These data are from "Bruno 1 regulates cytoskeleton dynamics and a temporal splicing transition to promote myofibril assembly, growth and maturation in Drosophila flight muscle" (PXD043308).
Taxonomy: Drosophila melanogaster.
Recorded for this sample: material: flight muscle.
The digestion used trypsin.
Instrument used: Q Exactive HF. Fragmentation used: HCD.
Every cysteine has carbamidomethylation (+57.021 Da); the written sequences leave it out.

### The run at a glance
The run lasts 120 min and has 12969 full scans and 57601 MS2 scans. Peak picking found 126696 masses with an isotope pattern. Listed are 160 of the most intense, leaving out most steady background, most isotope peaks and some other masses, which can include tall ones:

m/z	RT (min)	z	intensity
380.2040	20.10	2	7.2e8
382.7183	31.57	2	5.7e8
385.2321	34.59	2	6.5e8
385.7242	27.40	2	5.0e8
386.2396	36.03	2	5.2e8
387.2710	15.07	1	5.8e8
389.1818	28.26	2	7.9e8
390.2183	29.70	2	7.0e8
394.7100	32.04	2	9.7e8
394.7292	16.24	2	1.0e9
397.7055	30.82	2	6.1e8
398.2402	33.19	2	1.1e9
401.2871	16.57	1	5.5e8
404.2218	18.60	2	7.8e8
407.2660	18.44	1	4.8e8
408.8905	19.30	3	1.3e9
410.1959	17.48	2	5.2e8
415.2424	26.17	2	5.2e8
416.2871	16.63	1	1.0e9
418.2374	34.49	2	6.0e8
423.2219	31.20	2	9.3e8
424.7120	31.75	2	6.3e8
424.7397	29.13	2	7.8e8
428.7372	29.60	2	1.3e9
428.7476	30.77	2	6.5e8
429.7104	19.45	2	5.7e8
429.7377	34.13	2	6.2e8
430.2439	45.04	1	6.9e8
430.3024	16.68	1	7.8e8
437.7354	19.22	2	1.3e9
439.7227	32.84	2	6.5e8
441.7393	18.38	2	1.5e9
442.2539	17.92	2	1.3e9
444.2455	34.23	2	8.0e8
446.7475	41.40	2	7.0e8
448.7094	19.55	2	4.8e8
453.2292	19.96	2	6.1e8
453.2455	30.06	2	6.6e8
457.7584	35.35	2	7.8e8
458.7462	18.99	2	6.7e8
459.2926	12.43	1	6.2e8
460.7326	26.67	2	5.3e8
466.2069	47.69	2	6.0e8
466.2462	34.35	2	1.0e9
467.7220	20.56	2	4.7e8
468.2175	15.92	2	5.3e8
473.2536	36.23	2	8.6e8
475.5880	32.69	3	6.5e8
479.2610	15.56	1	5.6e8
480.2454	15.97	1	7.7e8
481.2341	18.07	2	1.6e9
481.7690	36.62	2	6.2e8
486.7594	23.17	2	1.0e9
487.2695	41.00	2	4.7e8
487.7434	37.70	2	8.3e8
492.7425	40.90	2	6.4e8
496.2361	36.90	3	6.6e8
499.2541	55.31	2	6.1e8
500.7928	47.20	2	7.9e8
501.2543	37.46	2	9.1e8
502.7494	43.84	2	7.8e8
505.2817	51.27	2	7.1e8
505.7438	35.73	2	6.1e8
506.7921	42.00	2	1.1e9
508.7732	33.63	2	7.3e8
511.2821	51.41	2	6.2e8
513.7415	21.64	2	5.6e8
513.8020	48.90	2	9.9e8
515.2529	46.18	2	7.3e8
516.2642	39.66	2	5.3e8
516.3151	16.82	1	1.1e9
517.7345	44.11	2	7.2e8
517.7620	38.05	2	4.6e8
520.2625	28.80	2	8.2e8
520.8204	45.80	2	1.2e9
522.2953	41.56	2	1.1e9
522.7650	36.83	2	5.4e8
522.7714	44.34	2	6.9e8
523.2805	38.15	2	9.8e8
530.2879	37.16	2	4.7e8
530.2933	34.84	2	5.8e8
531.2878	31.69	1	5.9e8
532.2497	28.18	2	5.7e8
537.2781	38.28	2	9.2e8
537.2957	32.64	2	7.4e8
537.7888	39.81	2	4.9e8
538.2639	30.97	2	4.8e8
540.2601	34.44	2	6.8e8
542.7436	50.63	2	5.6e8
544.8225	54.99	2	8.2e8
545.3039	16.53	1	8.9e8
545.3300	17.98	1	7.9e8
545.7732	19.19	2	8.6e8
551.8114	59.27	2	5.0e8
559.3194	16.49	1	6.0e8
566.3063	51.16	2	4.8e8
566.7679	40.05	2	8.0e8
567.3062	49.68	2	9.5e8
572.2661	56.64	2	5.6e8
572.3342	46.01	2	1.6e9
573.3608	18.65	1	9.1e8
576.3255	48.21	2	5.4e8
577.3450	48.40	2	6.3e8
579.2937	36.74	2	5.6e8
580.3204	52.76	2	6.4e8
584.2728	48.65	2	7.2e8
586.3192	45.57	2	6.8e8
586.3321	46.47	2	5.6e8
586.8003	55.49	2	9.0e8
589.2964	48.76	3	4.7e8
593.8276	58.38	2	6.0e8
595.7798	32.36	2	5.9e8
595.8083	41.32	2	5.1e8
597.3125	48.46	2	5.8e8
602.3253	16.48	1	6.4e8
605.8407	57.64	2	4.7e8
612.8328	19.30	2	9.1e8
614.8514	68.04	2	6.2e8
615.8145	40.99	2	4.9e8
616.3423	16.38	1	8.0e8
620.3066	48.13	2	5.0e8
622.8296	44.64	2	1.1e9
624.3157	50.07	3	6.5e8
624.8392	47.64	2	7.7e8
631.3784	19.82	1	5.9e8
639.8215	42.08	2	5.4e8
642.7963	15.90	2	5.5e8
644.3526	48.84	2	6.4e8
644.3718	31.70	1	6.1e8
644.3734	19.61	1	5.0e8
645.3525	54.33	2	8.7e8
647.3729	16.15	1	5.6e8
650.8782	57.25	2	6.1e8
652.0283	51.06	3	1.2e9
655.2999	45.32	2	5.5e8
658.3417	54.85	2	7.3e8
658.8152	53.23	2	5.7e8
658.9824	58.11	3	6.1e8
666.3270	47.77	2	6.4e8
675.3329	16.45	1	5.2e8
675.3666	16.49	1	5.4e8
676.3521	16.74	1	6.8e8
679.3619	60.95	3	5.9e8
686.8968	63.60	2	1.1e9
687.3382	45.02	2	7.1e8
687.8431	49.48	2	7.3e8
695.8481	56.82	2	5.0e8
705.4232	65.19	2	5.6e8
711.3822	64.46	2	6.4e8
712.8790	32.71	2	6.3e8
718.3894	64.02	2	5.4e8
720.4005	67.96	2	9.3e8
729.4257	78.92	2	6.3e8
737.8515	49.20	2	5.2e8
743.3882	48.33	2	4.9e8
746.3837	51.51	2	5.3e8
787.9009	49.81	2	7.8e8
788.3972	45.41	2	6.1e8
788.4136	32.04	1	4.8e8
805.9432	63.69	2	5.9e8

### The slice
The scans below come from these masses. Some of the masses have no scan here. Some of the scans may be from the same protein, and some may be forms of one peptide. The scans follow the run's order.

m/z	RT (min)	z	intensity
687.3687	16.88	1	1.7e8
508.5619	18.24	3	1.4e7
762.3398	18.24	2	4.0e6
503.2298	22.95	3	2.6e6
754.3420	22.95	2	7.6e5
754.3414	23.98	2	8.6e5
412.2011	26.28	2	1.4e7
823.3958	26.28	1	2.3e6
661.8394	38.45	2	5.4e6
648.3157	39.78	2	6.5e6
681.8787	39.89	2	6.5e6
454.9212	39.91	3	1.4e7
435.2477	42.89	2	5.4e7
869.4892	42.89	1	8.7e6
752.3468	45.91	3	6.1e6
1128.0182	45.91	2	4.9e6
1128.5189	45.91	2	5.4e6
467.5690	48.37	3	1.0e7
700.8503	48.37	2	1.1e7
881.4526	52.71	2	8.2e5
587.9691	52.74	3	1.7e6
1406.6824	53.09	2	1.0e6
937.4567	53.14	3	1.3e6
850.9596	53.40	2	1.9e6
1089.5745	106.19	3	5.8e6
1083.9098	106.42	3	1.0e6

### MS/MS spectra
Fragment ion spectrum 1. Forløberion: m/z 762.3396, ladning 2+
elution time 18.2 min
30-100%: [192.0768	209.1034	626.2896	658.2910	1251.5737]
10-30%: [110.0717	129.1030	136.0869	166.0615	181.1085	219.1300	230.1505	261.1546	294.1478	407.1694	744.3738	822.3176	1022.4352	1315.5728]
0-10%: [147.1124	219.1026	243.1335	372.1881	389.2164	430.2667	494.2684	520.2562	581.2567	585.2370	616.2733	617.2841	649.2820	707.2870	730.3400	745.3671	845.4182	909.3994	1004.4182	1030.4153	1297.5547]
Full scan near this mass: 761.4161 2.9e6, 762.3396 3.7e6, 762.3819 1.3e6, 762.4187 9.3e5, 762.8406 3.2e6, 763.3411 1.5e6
Peak identities: b2 = 209.10, y11 2+ = 658.29, y11-CH4SO 2+ = 626.29, y11-CH4SO = 1251.57, y11 = 1315.57, a2 = 181.11, imm H = 110.07, y2 = 294.15, internal-PGHD = 407.17, y2-CH4SO = 230.15, y1-H2O = 129.10, y4 = 494.27, precursor-CH4SO 2+ = 730.34, y9 2+ = 581.26, y4-CH4SO = 430.27, internal-PGHDYH = 707.29, y7-CH4SO = 845.42, y11-H2O 2+ = 649.28, y1 = 147.11, y11-H2O = 1297.55, b9 = 1030.42
Rank 1: AHPGHDYHDSIM[Oxidation]K, almost certain, 99%
From: Z band alternatively spliced PDZ-motif protein 66, isoform E (Zasp66, Q8IQB4)

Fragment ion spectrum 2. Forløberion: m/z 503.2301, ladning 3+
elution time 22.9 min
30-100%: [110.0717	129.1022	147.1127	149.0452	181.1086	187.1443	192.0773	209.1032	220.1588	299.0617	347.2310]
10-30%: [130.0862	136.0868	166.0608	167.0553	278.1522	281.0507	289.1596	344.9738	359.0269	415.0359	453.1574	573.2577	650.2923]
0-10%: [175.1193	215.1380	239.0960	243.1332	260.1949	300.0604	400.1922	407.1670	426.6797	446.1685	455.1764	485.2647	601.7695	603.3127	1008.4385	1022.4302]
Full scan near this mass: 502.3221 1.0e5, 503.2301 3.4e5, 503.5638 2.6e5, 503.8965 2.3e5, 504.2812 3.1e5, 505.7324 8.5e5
Relative to scan 1, this peptide measures about 16.00 Da lighter. Shared peaks include scan 1's b2 and y1. Moved by the same mass, divided by the ion's charge: scan 1's y2 to 278.15, y9 2+ to 573.26, y11 2+ to 650.29.
Peak identities: b2 = 209.10, y1 = 147.11, imm H = 110.07, a2 = 181.11, y1-H2O = 129.10, y1-NH3 = 130.09, y11 2+ = 650.29, y9 2+ = 573.26, y2 = 278.15, internal-PGHD = 407.17, y8 = 1008.44, y10 2+ = 601.77
Rank 1: AHPGHDYHDSIMK, almost certain, 99%
From: Z band alternatively spliced PDZ-motif protein 66, isoform E (Zasp66, Q8IQB4)

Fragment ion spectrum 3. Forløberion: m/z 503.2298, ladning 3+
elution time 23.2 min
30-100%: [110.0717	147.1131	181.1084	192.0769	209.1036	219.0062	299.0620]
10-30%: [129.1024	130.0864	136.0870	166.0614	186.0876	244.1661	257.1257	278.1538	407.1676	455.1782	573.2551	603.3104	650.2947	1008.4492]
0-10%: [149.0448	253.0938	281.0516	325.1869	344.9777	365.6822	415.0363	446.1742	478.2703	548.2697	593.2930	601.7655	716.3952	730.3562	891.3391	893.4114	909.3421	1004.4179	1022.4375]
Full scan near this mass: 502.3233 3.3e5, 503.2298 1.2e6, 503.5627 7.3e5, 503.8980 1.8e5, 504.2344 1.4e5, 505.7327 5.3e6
Same precursor as scan 2 and at about the same time. Recurring here: scan 2's b2, y1, y2, y8, y9 2+, y10 2+ and y11 2+.
Peak identities: b2 = 209.10, imm H = 110.07, a2 = 181.11, y1 = 147.11, y1-H2O = 129.10, y1-NH3 = 130.09, y2 = 278.15, y11 2+ = 650.29, internal-PGHD = 407.17, y8 = 1008.45, y9 2+ = 573.26, y7 = 893.41, y4 = 478.27, y6 = 730.36, y5 = 593.29, y10 2+ = 601.77, internal-HD = 253.09, y6 2+ = 365.68
Rank 1: AHPGHDYHDSIMK, almost certain, 99%
From: Z band alternatively spliced PDZ-motif protein 66, isoform E (Zasp66, Q8IQB4)

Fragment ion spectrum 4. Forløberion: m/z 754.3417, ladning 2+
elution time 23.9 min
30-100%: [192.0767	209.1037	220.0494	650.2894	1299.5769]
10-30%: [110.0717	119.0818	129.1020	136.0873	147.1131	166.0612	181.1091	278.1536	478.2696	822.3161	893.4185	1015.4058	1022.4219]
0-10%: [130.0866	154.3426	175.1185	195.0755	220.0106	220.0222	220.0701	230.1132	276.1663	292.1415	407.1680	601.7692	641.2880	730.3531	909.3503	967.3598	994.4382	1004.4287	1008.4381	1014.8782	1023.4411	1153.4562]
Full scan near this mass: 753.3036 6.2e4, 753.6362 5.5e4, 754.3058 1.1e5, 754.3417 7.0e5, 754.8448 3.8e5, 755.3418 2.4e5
Same neutral mass as scan 2, at another charge. The peaks in common include that scan's b2, y1, y2, y8, y10 2+ and y11 2+.
Peak identities: b2 = 209.10, y11 = 1299.58, y11 2+ = 650.29, imm H = 110.07, a2 = 181.11, y2 = 278.15, y1 = 147.11, y7 = 893.42, y4 = 478.27, y1-H2O = 129.10, internal-PGHD = 407.17, y6 = 730.35, y8 = 1008.44, y1-NH3 = 130.09, y10 2+ = 601.77, y11-H2O 2+ = 641.29, internal-HPG = 292.14
Rank 1: AHPGHDYHDSIMK, almost certain, 99%
From: Z band alternatively spliced PDZ-motif protein 66, isoform E (Zasp66, Q8IQB4)

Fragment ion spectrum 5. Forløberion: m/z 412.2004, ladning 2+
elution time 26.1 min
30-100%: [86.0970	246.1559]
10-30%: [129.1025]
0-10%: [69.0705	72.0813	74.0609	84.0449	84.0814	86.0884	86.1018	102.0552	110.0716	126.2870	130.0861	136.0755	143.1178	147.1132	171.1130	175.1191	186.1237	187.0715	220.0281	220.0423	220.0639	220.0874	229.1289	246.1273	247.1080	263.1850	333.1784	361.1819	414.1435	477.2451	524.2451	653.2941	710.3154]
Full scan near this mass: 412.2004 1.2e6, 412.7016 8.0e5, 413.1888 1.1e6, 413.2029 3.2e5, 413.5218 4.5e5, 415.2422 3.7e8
Peak identities: imm L/I = 86.10, y2 = 246.16, b2 = 171.11, y6 = 710.32, y4 = 524.25, imm Y = 136.08, imm E-H2O = 84.04, a2 = 143.12, y1 = 175.12, y3 = 361.18, imm E = 102.06, internal-GE = 187.07, y5 = 653.29, y2-NH3 = 229.13
Rank 1: IGEYDAR, almost certain, 99%
From: Z band alternatively spliced PDZ-motif protein 66, isoform E (Zasp66, Q8IQB4)

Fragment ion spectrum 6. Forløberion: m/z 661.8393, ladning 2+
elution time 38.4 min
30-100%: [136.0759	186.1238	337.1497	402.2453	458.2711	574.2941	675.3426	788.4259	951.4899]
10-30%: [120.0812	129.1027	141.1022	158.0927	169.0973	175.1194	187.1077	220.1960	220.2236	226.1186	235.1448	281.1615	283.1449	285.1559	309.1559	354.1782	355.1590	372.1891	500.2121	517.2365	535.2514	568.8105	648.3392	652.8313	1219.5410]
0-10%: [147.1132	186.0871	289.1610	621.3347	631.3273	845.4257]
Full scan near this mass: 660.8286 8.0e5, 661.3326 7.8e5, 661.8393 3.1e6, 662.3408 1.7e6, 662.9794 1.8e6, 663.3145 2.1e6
Peak identities: y5 = 675.34, y4 = 574.29, imm Y = 136.08, precursor-H2O 2+ = 652.83, b2-NH3 = 226.12, y1 = 175.12, b5 = 648.34, y1-NH3 = 158.09, y2 = 289.16
Rank 1: KNLYETRENR, less likely, 35%
From: Proteasome subunit beta type-3 (Prosbeta3, Q9XYN7), if the peptide is right

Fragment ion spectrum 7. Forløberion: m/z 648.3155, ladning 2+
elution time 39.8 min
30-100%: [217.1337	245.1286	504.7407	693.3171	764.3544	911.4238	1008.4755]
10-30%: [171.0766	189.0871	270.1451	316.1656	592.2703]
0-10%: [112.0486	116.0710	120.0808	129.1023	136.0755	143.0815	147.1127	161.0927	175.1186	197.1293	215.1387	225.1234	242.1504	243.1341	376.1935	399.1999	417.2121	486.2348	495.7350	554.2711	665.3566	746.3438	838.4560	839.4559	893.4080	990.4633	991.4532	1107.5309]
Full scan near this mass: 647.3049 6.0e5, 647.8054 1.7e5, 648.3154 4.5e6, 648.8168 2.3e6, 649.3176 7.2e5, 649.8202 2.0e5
Peak identities: y9 = 1008.48, y7 = 764.35, internal-PF-CO = 217.13, y9 2+ = 504.74, y6 = 693.32, y8 = 911.42, internal-PF = 245.13, b3-H2O = 270.15, b2-H2O = 171.08, y5 = 592.27, b2 = 189.09, internal-PFA = 316.17, y9-H2O 2+ = 495.74, y3 = 376.19, a2 = 161.09, y9-H2O = 990.46, y7-H2O = 746.34, imm F = 120.08, y1 = 175.12, y9-NH3 = 991.45, internal-PFAT = 417.21, y8-H2O = 893.41, y10 2+ = 554.27, internal-VP = 197.13
Rank 1: STVPFATSESNR, almost certain, 99%
From: Z band alternatively spliced PDZ-motif protein 66, isoform E (Zasp66, Q8IQB4)

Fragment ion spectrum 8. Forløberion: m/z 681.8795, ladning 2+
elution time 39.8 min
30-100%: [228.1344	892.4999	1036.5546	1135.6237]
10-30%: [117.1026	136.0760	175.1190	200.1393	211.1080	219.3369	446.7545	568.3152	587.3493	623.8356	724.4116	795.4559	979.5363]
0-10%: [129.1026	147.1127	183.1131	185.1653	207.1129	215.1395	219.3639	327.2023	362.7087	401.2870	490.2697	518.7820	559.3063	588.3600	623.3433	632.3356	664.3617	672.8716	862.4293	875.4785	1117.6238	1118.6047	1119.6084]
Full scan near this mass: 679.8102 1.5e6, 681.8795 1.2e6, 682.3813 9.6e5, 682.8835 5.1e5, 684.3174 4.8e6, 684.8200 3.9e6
Peak identities: b2 = 228.13, y8 = 892.50, y10 = 1036.55, y11 = 1135.62, b2-NH3 = 211.11, y5 = 587.35, b6 = 568.32, y9 = 979.54, y6 = 724.41, y12-NH3 2+ = 623.84, y8 2+ = 446.75, y1 = 175.12, y7 = 795.46, a2 = 200.14, y12-H2O 2+ = 623.34, y10 2+ = 518.78, y6 2+ = 362.71, b3 = 327.20, y3 = 401.29, y9 2+ = 490.27, y11-NH3 isotope = 1119.61, y11-H2O 2+ = 559.31, y11-NH3 = 1118.60, y8-NH3 = 875.48, precursor-H2O 2+ = 672.87
Rank 1: VQVGSPAHGELLR, almost certain, 99%
From: Z band alternatively spliced PDZ-motif protein 66, isoform E (Zasp66, Q8IQB4)

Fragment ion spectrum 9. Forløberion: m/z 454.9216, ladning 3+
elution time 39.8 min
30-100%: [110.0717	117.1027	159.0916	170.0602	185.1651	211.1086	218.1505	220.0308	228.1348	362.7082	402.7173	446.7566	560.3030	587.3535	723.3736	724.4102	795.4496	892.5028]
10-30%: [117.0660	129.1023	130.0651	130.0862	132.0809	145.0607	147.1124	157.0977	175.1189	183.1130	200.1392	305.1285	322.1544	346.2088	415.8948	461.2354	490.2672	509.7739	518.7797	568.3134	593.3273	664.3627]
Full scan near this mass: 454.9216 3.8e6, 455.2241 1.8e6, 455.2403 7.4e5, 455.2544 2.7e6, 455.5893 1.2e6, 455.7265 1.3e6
The same neutral mass as scan 8, at another charge and at about the same time. Recurring here: that scan's y5, y6, y6 2+, y7, y8, y8 2+, y9 2+ and y10 2+.
Peak identities: y5 = 587.35, y6 2+ = 362.71, y8 2+ = 446.76, b2 = 228.13, y6 = 724.41, y8 = 892.50, imm H = 110.07, b2-NH3 = 211.11, y7 = 795.45, internal-GS-CO = 117.07, y1 = 175.12, internal-VG-CO = 129.10, y10-H2O 2+ = 509.77, b6 = 568.31, a2 = 200.14, y10 2+ = 518.78, y9 2+ = 490.27, internal-GS = 145.06, internal-VG = 157.10
Rank 1: VQVGSPAHGELLR, almost certain, 99%
From: Z band alternatively spliced PDZ-motif protein 66, isoform E (Zasp66, Q8IQB4)

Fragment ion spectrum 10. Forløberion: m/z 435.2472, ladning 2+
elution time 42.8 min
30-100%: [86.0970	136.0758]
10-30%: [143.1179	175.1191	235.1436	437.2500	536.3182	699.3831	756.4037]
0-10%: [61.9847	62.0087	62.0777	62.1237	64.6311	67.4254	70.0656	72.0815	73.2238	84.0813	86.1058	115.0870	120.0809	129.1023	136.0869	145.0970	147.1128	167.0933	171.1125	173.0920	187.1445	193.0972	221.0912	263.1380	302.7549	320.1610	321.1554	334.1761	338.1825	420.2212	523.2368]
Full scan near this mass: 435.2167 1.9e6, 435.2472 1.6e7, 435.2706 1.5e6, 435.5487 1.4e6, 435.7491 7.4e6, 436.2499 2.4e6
Peak identities: imm L/I = 86.10, imm Y = 136.08, y3 = 437.25, y4 = 536.32, y1 = 175.12, y6 = 756.40, internal-YV-CO = 235.14, a2 = 143.12, y5 = 699.38, b2 = 171.11, y2-NH3 = 321.16, imm V = 72.08, y2 = 338.18, internal-YV = 263.14, b3 = 334.18, internal-GYV = 320.16, internal-GY-CO = 193.10, y3-NH3 = 420.22, internal-GY = 221.09
Rank 1: LGYVVYR, almost certain, 99%
From: NADH dehydrogenase [ubiquinone] 1 alpha subcomplex subunit 3 (NdufA3, Q9W380)

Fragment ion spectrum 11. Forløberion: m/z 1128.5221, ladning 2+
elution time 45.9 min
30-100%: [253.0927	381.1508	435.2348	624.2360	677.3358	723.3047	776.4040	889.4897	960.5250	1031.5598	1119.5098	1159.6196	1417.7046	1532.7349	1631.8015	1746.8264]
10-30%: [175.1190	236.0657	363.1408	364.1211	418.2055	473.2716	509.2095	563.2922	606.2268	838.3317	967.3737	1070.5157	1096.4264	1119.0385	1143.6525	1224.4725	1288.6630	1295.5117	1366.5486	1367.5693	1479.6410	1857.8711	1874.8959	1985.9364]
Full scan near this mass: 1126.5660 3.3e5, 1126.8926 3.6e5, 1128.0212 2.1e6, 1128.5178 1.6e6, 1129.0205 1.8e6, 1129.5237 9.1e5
Peak identities: b2 = 253.09, y6 = 776.40, y13 = 1532.73, b3 = 381.15, y5 = 677.34, y3 = 435.23, y8 = 960.53, y12 = 1417.70, y15 = 1746.83, b5 = 624.24, b6 = 723.30, y9 = 1031.56, y7 = 889.49, y10 = 1159.62, y14 = 1631.80, precursor-NH3 2+ = 1119.51, y16 = 1874.90, b4 = 509.21, y11 = 1288.66, b7 = 838.33, y16-NH3 = 1857.87, b12 = 1366.55, b13 = 1479.64, b11 = 1295.51, b9 = 1096.43, y4 = 563.29, b3-H2O = 363.14, b8 = 967.37, b10 = 1224.47, b3-NH3 = 364.12, y3-NH3 = 418.21, y1 = 175.12, b5-H2O = 606.23
Rank 1: DHQQDVDEEQAAIVNQPYR picked at isotope +1, almost certain, 99%
From: Z band alternatively spliced PDZ-motif protein 66, isoform E (Zasp66, Q8IQB4)

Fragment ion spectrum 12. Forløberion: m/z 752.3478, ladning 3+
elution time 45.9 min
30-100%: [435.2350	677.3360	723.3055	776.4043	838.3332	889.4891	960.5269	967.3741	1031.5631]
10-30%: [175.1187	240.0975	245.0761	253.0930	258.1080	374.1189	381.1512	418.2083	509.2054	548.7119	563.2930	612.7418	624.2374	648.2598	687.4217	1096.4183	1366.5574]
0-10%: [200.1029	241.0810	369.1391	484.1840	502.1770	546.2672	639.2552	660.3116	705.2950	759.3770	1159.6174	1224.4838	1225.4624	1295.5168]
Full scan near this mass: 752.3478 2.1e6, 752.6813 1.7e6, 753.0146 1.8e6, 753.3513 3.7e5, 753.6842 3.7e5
Peak identities: y6 = 776.40, y7 = 889.49, y8 = 960.53, y5 = 677.34, b6 = 723.31, b8 = 967.37, y9 = 1031.56, y3 = 435.24, b7 = 838.33, b9 = 1096.42, b5 = 624.24, b11 2+ = 648.26, internal-EQ-H2O = 240.10, y3-NH3 = 418.21, b12 = 1366.56, internal-DE = 245.08, b9 2+ = 548.71, b2 = 253.09, y1 = 175.12, y4 = 563.29, b3 = 381.15, internal-DEE = 374.12, b4 = 509.21, internal-EQ = 258.11, b10 2+ = 612.74, b11 = 1295.52, y10 = 1159.62, b10 = 1224.48, y5-NH3 = 660.31, internal-DEEQ = 502.18, b11-H2O 2+ = 639.26, y6-NH3 = 759.38, internal-QA = 200.10, y4-NH3 = 546.27, b6-H2O = 705.30
Rank 1: DHQQDVDEEQAAIVNQPYR, almost certain, 99%
From: Z band alternatively spliced PDZ-motif protein 66, isoform E (Zasp66, Q8IQB4)

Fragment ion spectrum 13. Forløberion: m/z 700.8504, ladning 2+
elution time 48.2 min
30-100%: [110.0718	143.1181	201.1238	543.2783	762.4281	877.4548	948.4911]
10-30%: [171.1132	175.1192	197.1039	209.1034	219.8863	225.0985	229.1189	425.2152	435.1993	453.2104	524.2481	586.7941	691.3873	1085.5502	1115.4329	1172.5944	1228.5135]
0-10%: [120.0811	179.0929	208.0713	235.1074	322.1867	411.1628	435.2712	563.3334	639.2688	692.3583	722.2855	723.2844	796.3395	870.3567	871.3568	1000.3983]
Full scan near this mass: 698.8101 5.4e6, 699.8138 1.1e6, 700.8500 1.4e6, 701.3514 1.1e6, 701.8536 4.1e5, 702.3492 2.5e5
Peak identities: y8 = 948.49, y7 = 877.45, imm H = 110.07, y9 2+ = 543.28, y6 = 762.43, a2 = 201.12, y10 2+ = 586.79, internal-SH = 225.10, b2 = 229.12, y1 = 175.12, y9 = 1085.55, y10 = 1172.59, b4 = 453.21, a4 = 425.22, internal-HA = 209.10, b4-H2O = 435.20, y5 = 691.39, b5 = 524.25, internal-SH-CO = 197.10, b6 = 639.27, y4 = 563.33, imm F = 120.08, y2 = 322.19, y3 = 435.27, internal-SHAD = 411.16
Rank 1: DLSHADAQQLFR, almost certain, 99%
From: Z band alternatively spliced PDZ-motif protein 66, isoform E (Zasp66, Q8IQB4)

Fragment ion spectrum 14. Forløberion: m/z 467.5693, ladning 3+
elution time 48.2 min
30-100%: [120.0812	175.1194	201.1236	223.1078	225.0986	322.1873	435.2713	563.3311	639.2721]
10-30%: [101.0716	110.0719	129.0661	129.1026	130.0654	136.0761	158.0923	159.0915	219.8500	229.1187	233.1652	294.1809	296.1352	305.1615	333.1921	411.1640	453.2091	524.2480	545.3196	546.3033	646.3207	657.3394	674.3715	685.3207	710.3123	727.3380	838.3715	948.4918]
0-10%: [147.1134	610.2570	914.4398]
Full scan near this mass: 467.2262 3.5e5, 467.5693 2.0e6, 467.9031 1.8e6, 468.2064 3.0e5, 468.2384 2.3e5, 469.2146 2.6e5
Same neutral mass as scan 13, in a different charge state and at about the same time. The peaks in common include scan 13's b4, b5, b6, y1, y2, y3, y4 and y8.
Peak identities: a2 = 201.12, y3 = 435.27, y4 = 563.33, y2 = 322.19, y1 = 175.12, internal-SH = 225.10, imm F = 120.08, b6 = 639.27, b7 = 710.31, y4-NH3 = 546.30, imm H = 110.07, imm Q = 101.07, internal-SHAD = 411.16, y2-NH3 = 305.16, b5 = 524.25, internal-SHA = 296.14, b2 = 229.12, b8 = 838.37, y1-NH3 = 158.09, y8 = 948.49, b4 = 453.21, y4-H2O = 545.32
Rank 1: DLSHADAQQLFR, almost certain, 99%
From: Z band alternatively spliced PDZ-motif protein 66, isoform E (Zasp66, Q8IQB4)

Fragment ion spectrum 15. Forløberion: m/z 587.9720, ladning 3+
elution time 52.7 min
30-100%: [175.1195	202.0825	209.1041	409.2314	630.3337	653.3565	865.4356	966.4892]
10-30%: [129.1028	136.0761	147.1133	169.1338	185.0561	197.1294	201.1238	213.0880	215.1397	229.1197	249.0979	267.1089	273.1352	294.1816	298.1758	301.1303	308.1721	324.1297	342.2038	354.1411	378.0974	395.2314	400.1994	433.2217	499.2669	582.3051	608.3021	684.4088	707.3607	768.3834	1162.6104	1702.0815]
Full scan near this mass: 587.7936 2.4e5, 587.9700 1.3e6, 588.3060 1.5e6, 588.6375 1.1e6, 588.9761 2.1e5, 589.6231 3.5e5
Peak identities: y11 2+ = 630.33, y7 = 865.44, y5 = 653.36, y1 = 175.12, y3 = 409.23, b2 = 202.08, y8 = 966.49, y10 = 1162.61, internal-PV = 197.13, internal-PPVT = 395.23, internal-VT = 201.12, internal-PPV = 294.18, internal-PV-CO = 169.13, internal-PD = 213.09, internal-PVT = 298.18, internal-TL = 215.14, y6 = 768.38, y7 2+ = 433.22, b2-NH3 = 185.06, internal-DL = 229.12
Rank 1: SNSTLPPVTPDLMPHR, almost certain, 99%
From: Z band alternatively spliced PDZ-motif protein 66, isoform E (Zasp66, Q8IQB4)

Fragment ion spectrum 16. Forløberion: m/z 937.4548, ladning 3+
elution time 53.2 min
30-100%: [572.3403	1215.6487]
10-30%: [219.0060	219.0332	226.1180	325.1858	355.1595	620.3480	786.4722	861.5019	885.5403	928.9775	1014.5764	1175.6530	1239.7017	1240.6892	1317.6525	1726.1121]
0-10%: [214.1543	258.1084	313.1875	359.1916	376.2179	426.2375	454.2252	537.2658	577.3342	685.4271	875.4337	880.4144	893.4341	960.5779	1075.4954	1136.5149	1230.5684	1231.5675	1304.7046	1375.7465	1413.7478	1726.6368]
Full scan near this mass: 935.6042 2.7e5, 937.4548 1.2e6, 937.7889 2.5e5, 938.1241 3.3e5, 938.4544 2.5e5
Peak identities: y5 = 572.34, y11 = 1239.70, y7 = 786.47, internal-PQE = 355.16, internal-PVQ = 325.19, y11 2+ = 620.35, y8 = 885.54, y9 = 1014.58, y3 = 376.22, internal-PVQT = 426.24, y6 = 685.43, y13 = 1413.75, y3-NH3 = 359.19, b3 = 313.19
Rank 1: AIQEEGGYSNYGQSSPQEVTIPVQTK, highly likely, 90%
From: Z band alternatively spliced PDZ-motif protein 66, isoform E (Zasp66, Q8IQB4)

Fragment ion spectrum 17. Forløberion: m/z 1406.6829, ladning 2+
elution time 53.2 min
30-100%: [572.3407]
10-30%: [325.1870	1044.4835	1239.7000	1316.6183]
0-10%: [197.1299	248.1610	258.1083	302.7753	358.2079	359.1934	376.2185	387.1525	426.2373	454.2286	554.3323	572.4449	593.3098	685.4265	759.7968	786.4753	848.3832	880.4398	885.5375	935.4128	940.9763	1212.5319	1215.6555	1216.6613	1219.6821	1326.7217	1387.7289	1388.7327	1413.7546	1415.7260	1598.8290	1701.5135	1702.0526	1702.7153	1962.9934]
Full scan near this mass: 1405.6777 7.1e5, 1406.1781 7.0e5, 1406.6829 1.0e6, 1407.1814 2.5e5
Peak identities: y5 = 572.34, y11 = 1239.70, internal-PVQ = 325.19, y7 = 786.48, y6 = 685.43, y3 = 376.22, internal-PVQT = 426.24, y3-NH3 = 359.19, y3-H2O = 358.21, y15 = 1598.83, internal-QE = 258.11, y5-H2O = 554.33, y13 = 1413.75, b11 = 1212.53, y12 = 1326.72, b8 = 848.38, y8 = 885.54, internal-PQEV = 454.23, y18 = 1962.99, y2 = 248.16, internal-PV = 197.13, internal-QEE = 387.15, b9 = 935.41
Rank 1: AIQEEGGYSNYGQSSPQEVTIPVQTK picked at isotope +2, highly likely, 90%
From: Z band alternatively spliced PDZ-motif protein 66, isoform E (Zasp66, Q8IQB4)

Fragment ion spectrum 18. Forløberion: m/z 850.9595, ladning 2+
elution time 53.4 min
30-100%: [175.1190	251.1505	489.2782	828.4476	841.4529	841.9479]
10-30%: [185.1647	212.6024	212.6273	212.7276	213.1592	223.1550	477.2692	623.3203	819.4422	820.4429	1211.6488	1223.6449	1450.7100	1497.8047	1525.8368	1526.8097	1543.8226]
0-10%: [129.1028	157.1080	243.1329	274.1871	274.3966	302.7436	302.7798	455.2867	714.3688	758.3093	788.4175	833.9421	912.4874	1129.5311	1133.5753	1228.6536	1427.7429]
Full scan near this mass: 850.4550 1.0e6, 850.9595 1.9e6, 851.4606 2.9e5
Peak identities: none made
Rank 1: not identified

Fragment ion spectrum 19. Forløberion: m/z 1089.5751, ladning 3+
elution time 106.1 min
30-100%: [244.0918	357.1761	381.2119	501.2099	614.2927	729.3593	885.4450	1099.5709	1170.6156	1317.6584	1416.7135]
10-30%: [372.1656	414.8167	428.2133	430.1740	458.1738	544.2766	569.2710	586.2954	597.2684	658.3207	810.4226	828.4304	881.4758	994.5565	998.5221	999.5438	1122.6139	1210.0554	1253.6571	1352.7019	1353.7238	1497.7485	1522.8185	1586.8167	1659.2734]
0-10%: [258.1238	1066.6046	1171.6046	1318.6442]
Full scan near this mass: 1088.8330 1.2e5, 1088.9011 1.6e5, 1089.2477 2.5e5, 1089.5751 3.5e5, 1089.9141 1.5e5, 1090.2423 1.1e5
Peak identities: y8 = 885.45, b4 = 501.21, b5 = 614.29, y6 = 729.36, internal-NE = 244.09, y12 = 1317.66, y11 = 1170.62, y13 = 1416.71, y3 = 381.21, y10 = 1099.57, internal-NEI = 357.18, y15 = 1586.82, y5 = 658.32, b3 = 372.17, y9 = 998.52, a5 = 586.30, b5-NH3 = 597.27, y15-CH4SO = 1522.82, y12-CH4SO = 1253.66, y7 = 828.43, y4 = 544.28, internal-WNE = 430.17, b2 = 258.12
Rank 1: AWNEIPDIVGGSALALAGIVM[Oxidation]ATIGVANYYAK picked at isotope +2, almost certain, 99%
From: NADH dehydrogenase [ubiquinone] 1 alpha subcomplex subunit 3 (NdufA3, Q9W380)

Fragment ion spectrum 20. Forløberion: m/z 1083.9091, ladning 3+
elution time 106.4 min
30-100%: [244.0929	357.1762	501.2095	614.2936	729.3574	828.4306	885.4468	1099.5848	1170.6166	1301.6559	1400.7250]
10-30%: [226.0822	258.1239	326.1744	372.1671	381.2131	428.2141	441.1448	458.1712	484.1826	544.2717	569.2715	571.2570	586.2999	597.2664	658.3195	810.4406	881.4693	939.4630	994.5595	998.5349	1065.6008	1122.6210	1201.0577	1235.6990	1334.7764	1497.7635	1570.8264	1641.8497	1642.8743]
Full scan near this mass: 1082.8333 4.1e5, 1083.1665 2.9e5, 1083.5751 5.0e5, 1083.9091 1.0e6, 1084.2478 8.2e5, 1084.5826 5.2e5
Peak identities: y8 = 885.45, b4 = 501.21, b5 = 614.29, y6 = 729.36, y12 = 1301.66, y13 = 1400.73, internal-NE = 244.09, y11 = 1170.62, y10 = 1099.58, internal-NEI = 357.18, y7 = 828.43, y5 = 658.32, y9 = 998.53, y15 = 1570.83, a5 = 586.30, y3 = 381.21, b2 = 258.12, b5-NH3 = 597.27, y4 = 544.27, b3 = 372.17, internal-NE-H2O = 226.08, b8 = 939.46, b4-NH3 = 484.18
Rank 1: AWNEIPDIVGGSALALAGIVMATIGVANYYAK picked at isotope +1, almost certain, 99%
From: NADH dehydrogenase [ubiquinone] 1 alpha subcomplex subunit 3 (NdufA3, Q9W380)

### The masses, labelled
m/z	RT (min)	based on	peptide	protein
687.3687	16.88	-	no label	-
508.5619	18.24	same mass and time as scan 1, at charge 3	AHPGHDYHDSIM[Oxidation]K	Zasp66
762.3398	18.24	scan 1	AHPGHDYHDSIM[Oxidation]K	Zasp66
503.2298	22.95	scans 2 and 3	AHPGHDYHDSIMK	Zasp66
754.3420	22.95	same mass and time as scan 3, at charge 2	AHPGHDYHDSIMK	Zasp66
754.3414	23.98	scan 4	AHPGHDYHDSIMK	Zasp66
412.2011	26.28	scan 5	IGEYDAR	Zasp66
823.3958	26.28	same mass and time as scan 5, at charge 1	IGEYDAR	Zasp66
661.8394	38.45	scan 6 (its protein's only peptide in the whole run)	KNLYETRENR (only a guess)	Prosbeta3, if the peptide is right (rests on one peptide)
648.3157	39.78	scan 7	STVPFATSESNR	Zasp66
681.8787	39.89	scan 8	VQVGSPAHGELLR	Zasp66
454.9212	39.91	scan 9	VQVGSPAHGELLR	Zasp66
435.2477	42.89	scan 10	LGYVVYR	NdufA3
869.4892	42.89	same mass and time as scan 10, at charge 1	LGYVVYR	NdufA3
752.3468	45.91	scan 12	DHQQDVDEEQAAIVNQPYR	Zasp66
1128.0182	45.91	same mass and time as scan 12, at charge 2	DHQQDVDEEQAAIVNQPYR	Zasp66
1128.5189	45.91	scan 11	DHQQDVDEEQAAIVNQPYR picked at isotope +1	Zasp66
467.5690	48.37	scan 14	DLSHADAQQLFR	Zasp66
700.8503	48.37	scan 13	DLSHADAQQLFR	Zasp66
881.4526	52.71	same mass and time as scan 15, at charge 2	SNSTLPPVTPDLMPHR	Zasp66
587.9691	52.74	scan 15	SNSTLPPVTPDLMPHR	Zasp66
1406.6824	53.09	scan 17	AIQEEGGYSNYGQSSPQEVTIPVQTK picked at isotope +2	Zasp66
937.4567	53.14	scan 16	AIQEEGGYSNYGQSSPQEVTIPVQTK	Zasp66
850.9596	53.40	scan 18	no label	-
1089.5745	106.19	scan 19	AWNEIPDIVGGSALALAGIVM[Oxidation]ATIGVANYYAK picked at isotope +2	NdufA3
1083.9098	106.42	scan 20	AWNEIPDIVGGSALALAGIVMATIGVANYYAK picked at isotope +1	NdufA3

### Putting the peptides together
- Scans 1, 2, 3, 4, 5, 7, 8, 9, 11, 12, 13, 14, 15, 16 and 17: 8 peptides of Z band alternatively spliced PDZ-motif protein 66, isoform E (Zasp66, Q8IQB4). These scans cover residues 68-80, 87-105, 137-152, 203-221, 253-265, 309-320 and 353-378 of its 430 residues.
- Scans 10, 19 and 20: 2 peptides of NADH dehydrogenase [ubiquinone] 1 alpha subcomplex subunit 3 (NdufA3, Q9W380). These scans cover residues 16-47 and 56-62 of its 77 residues.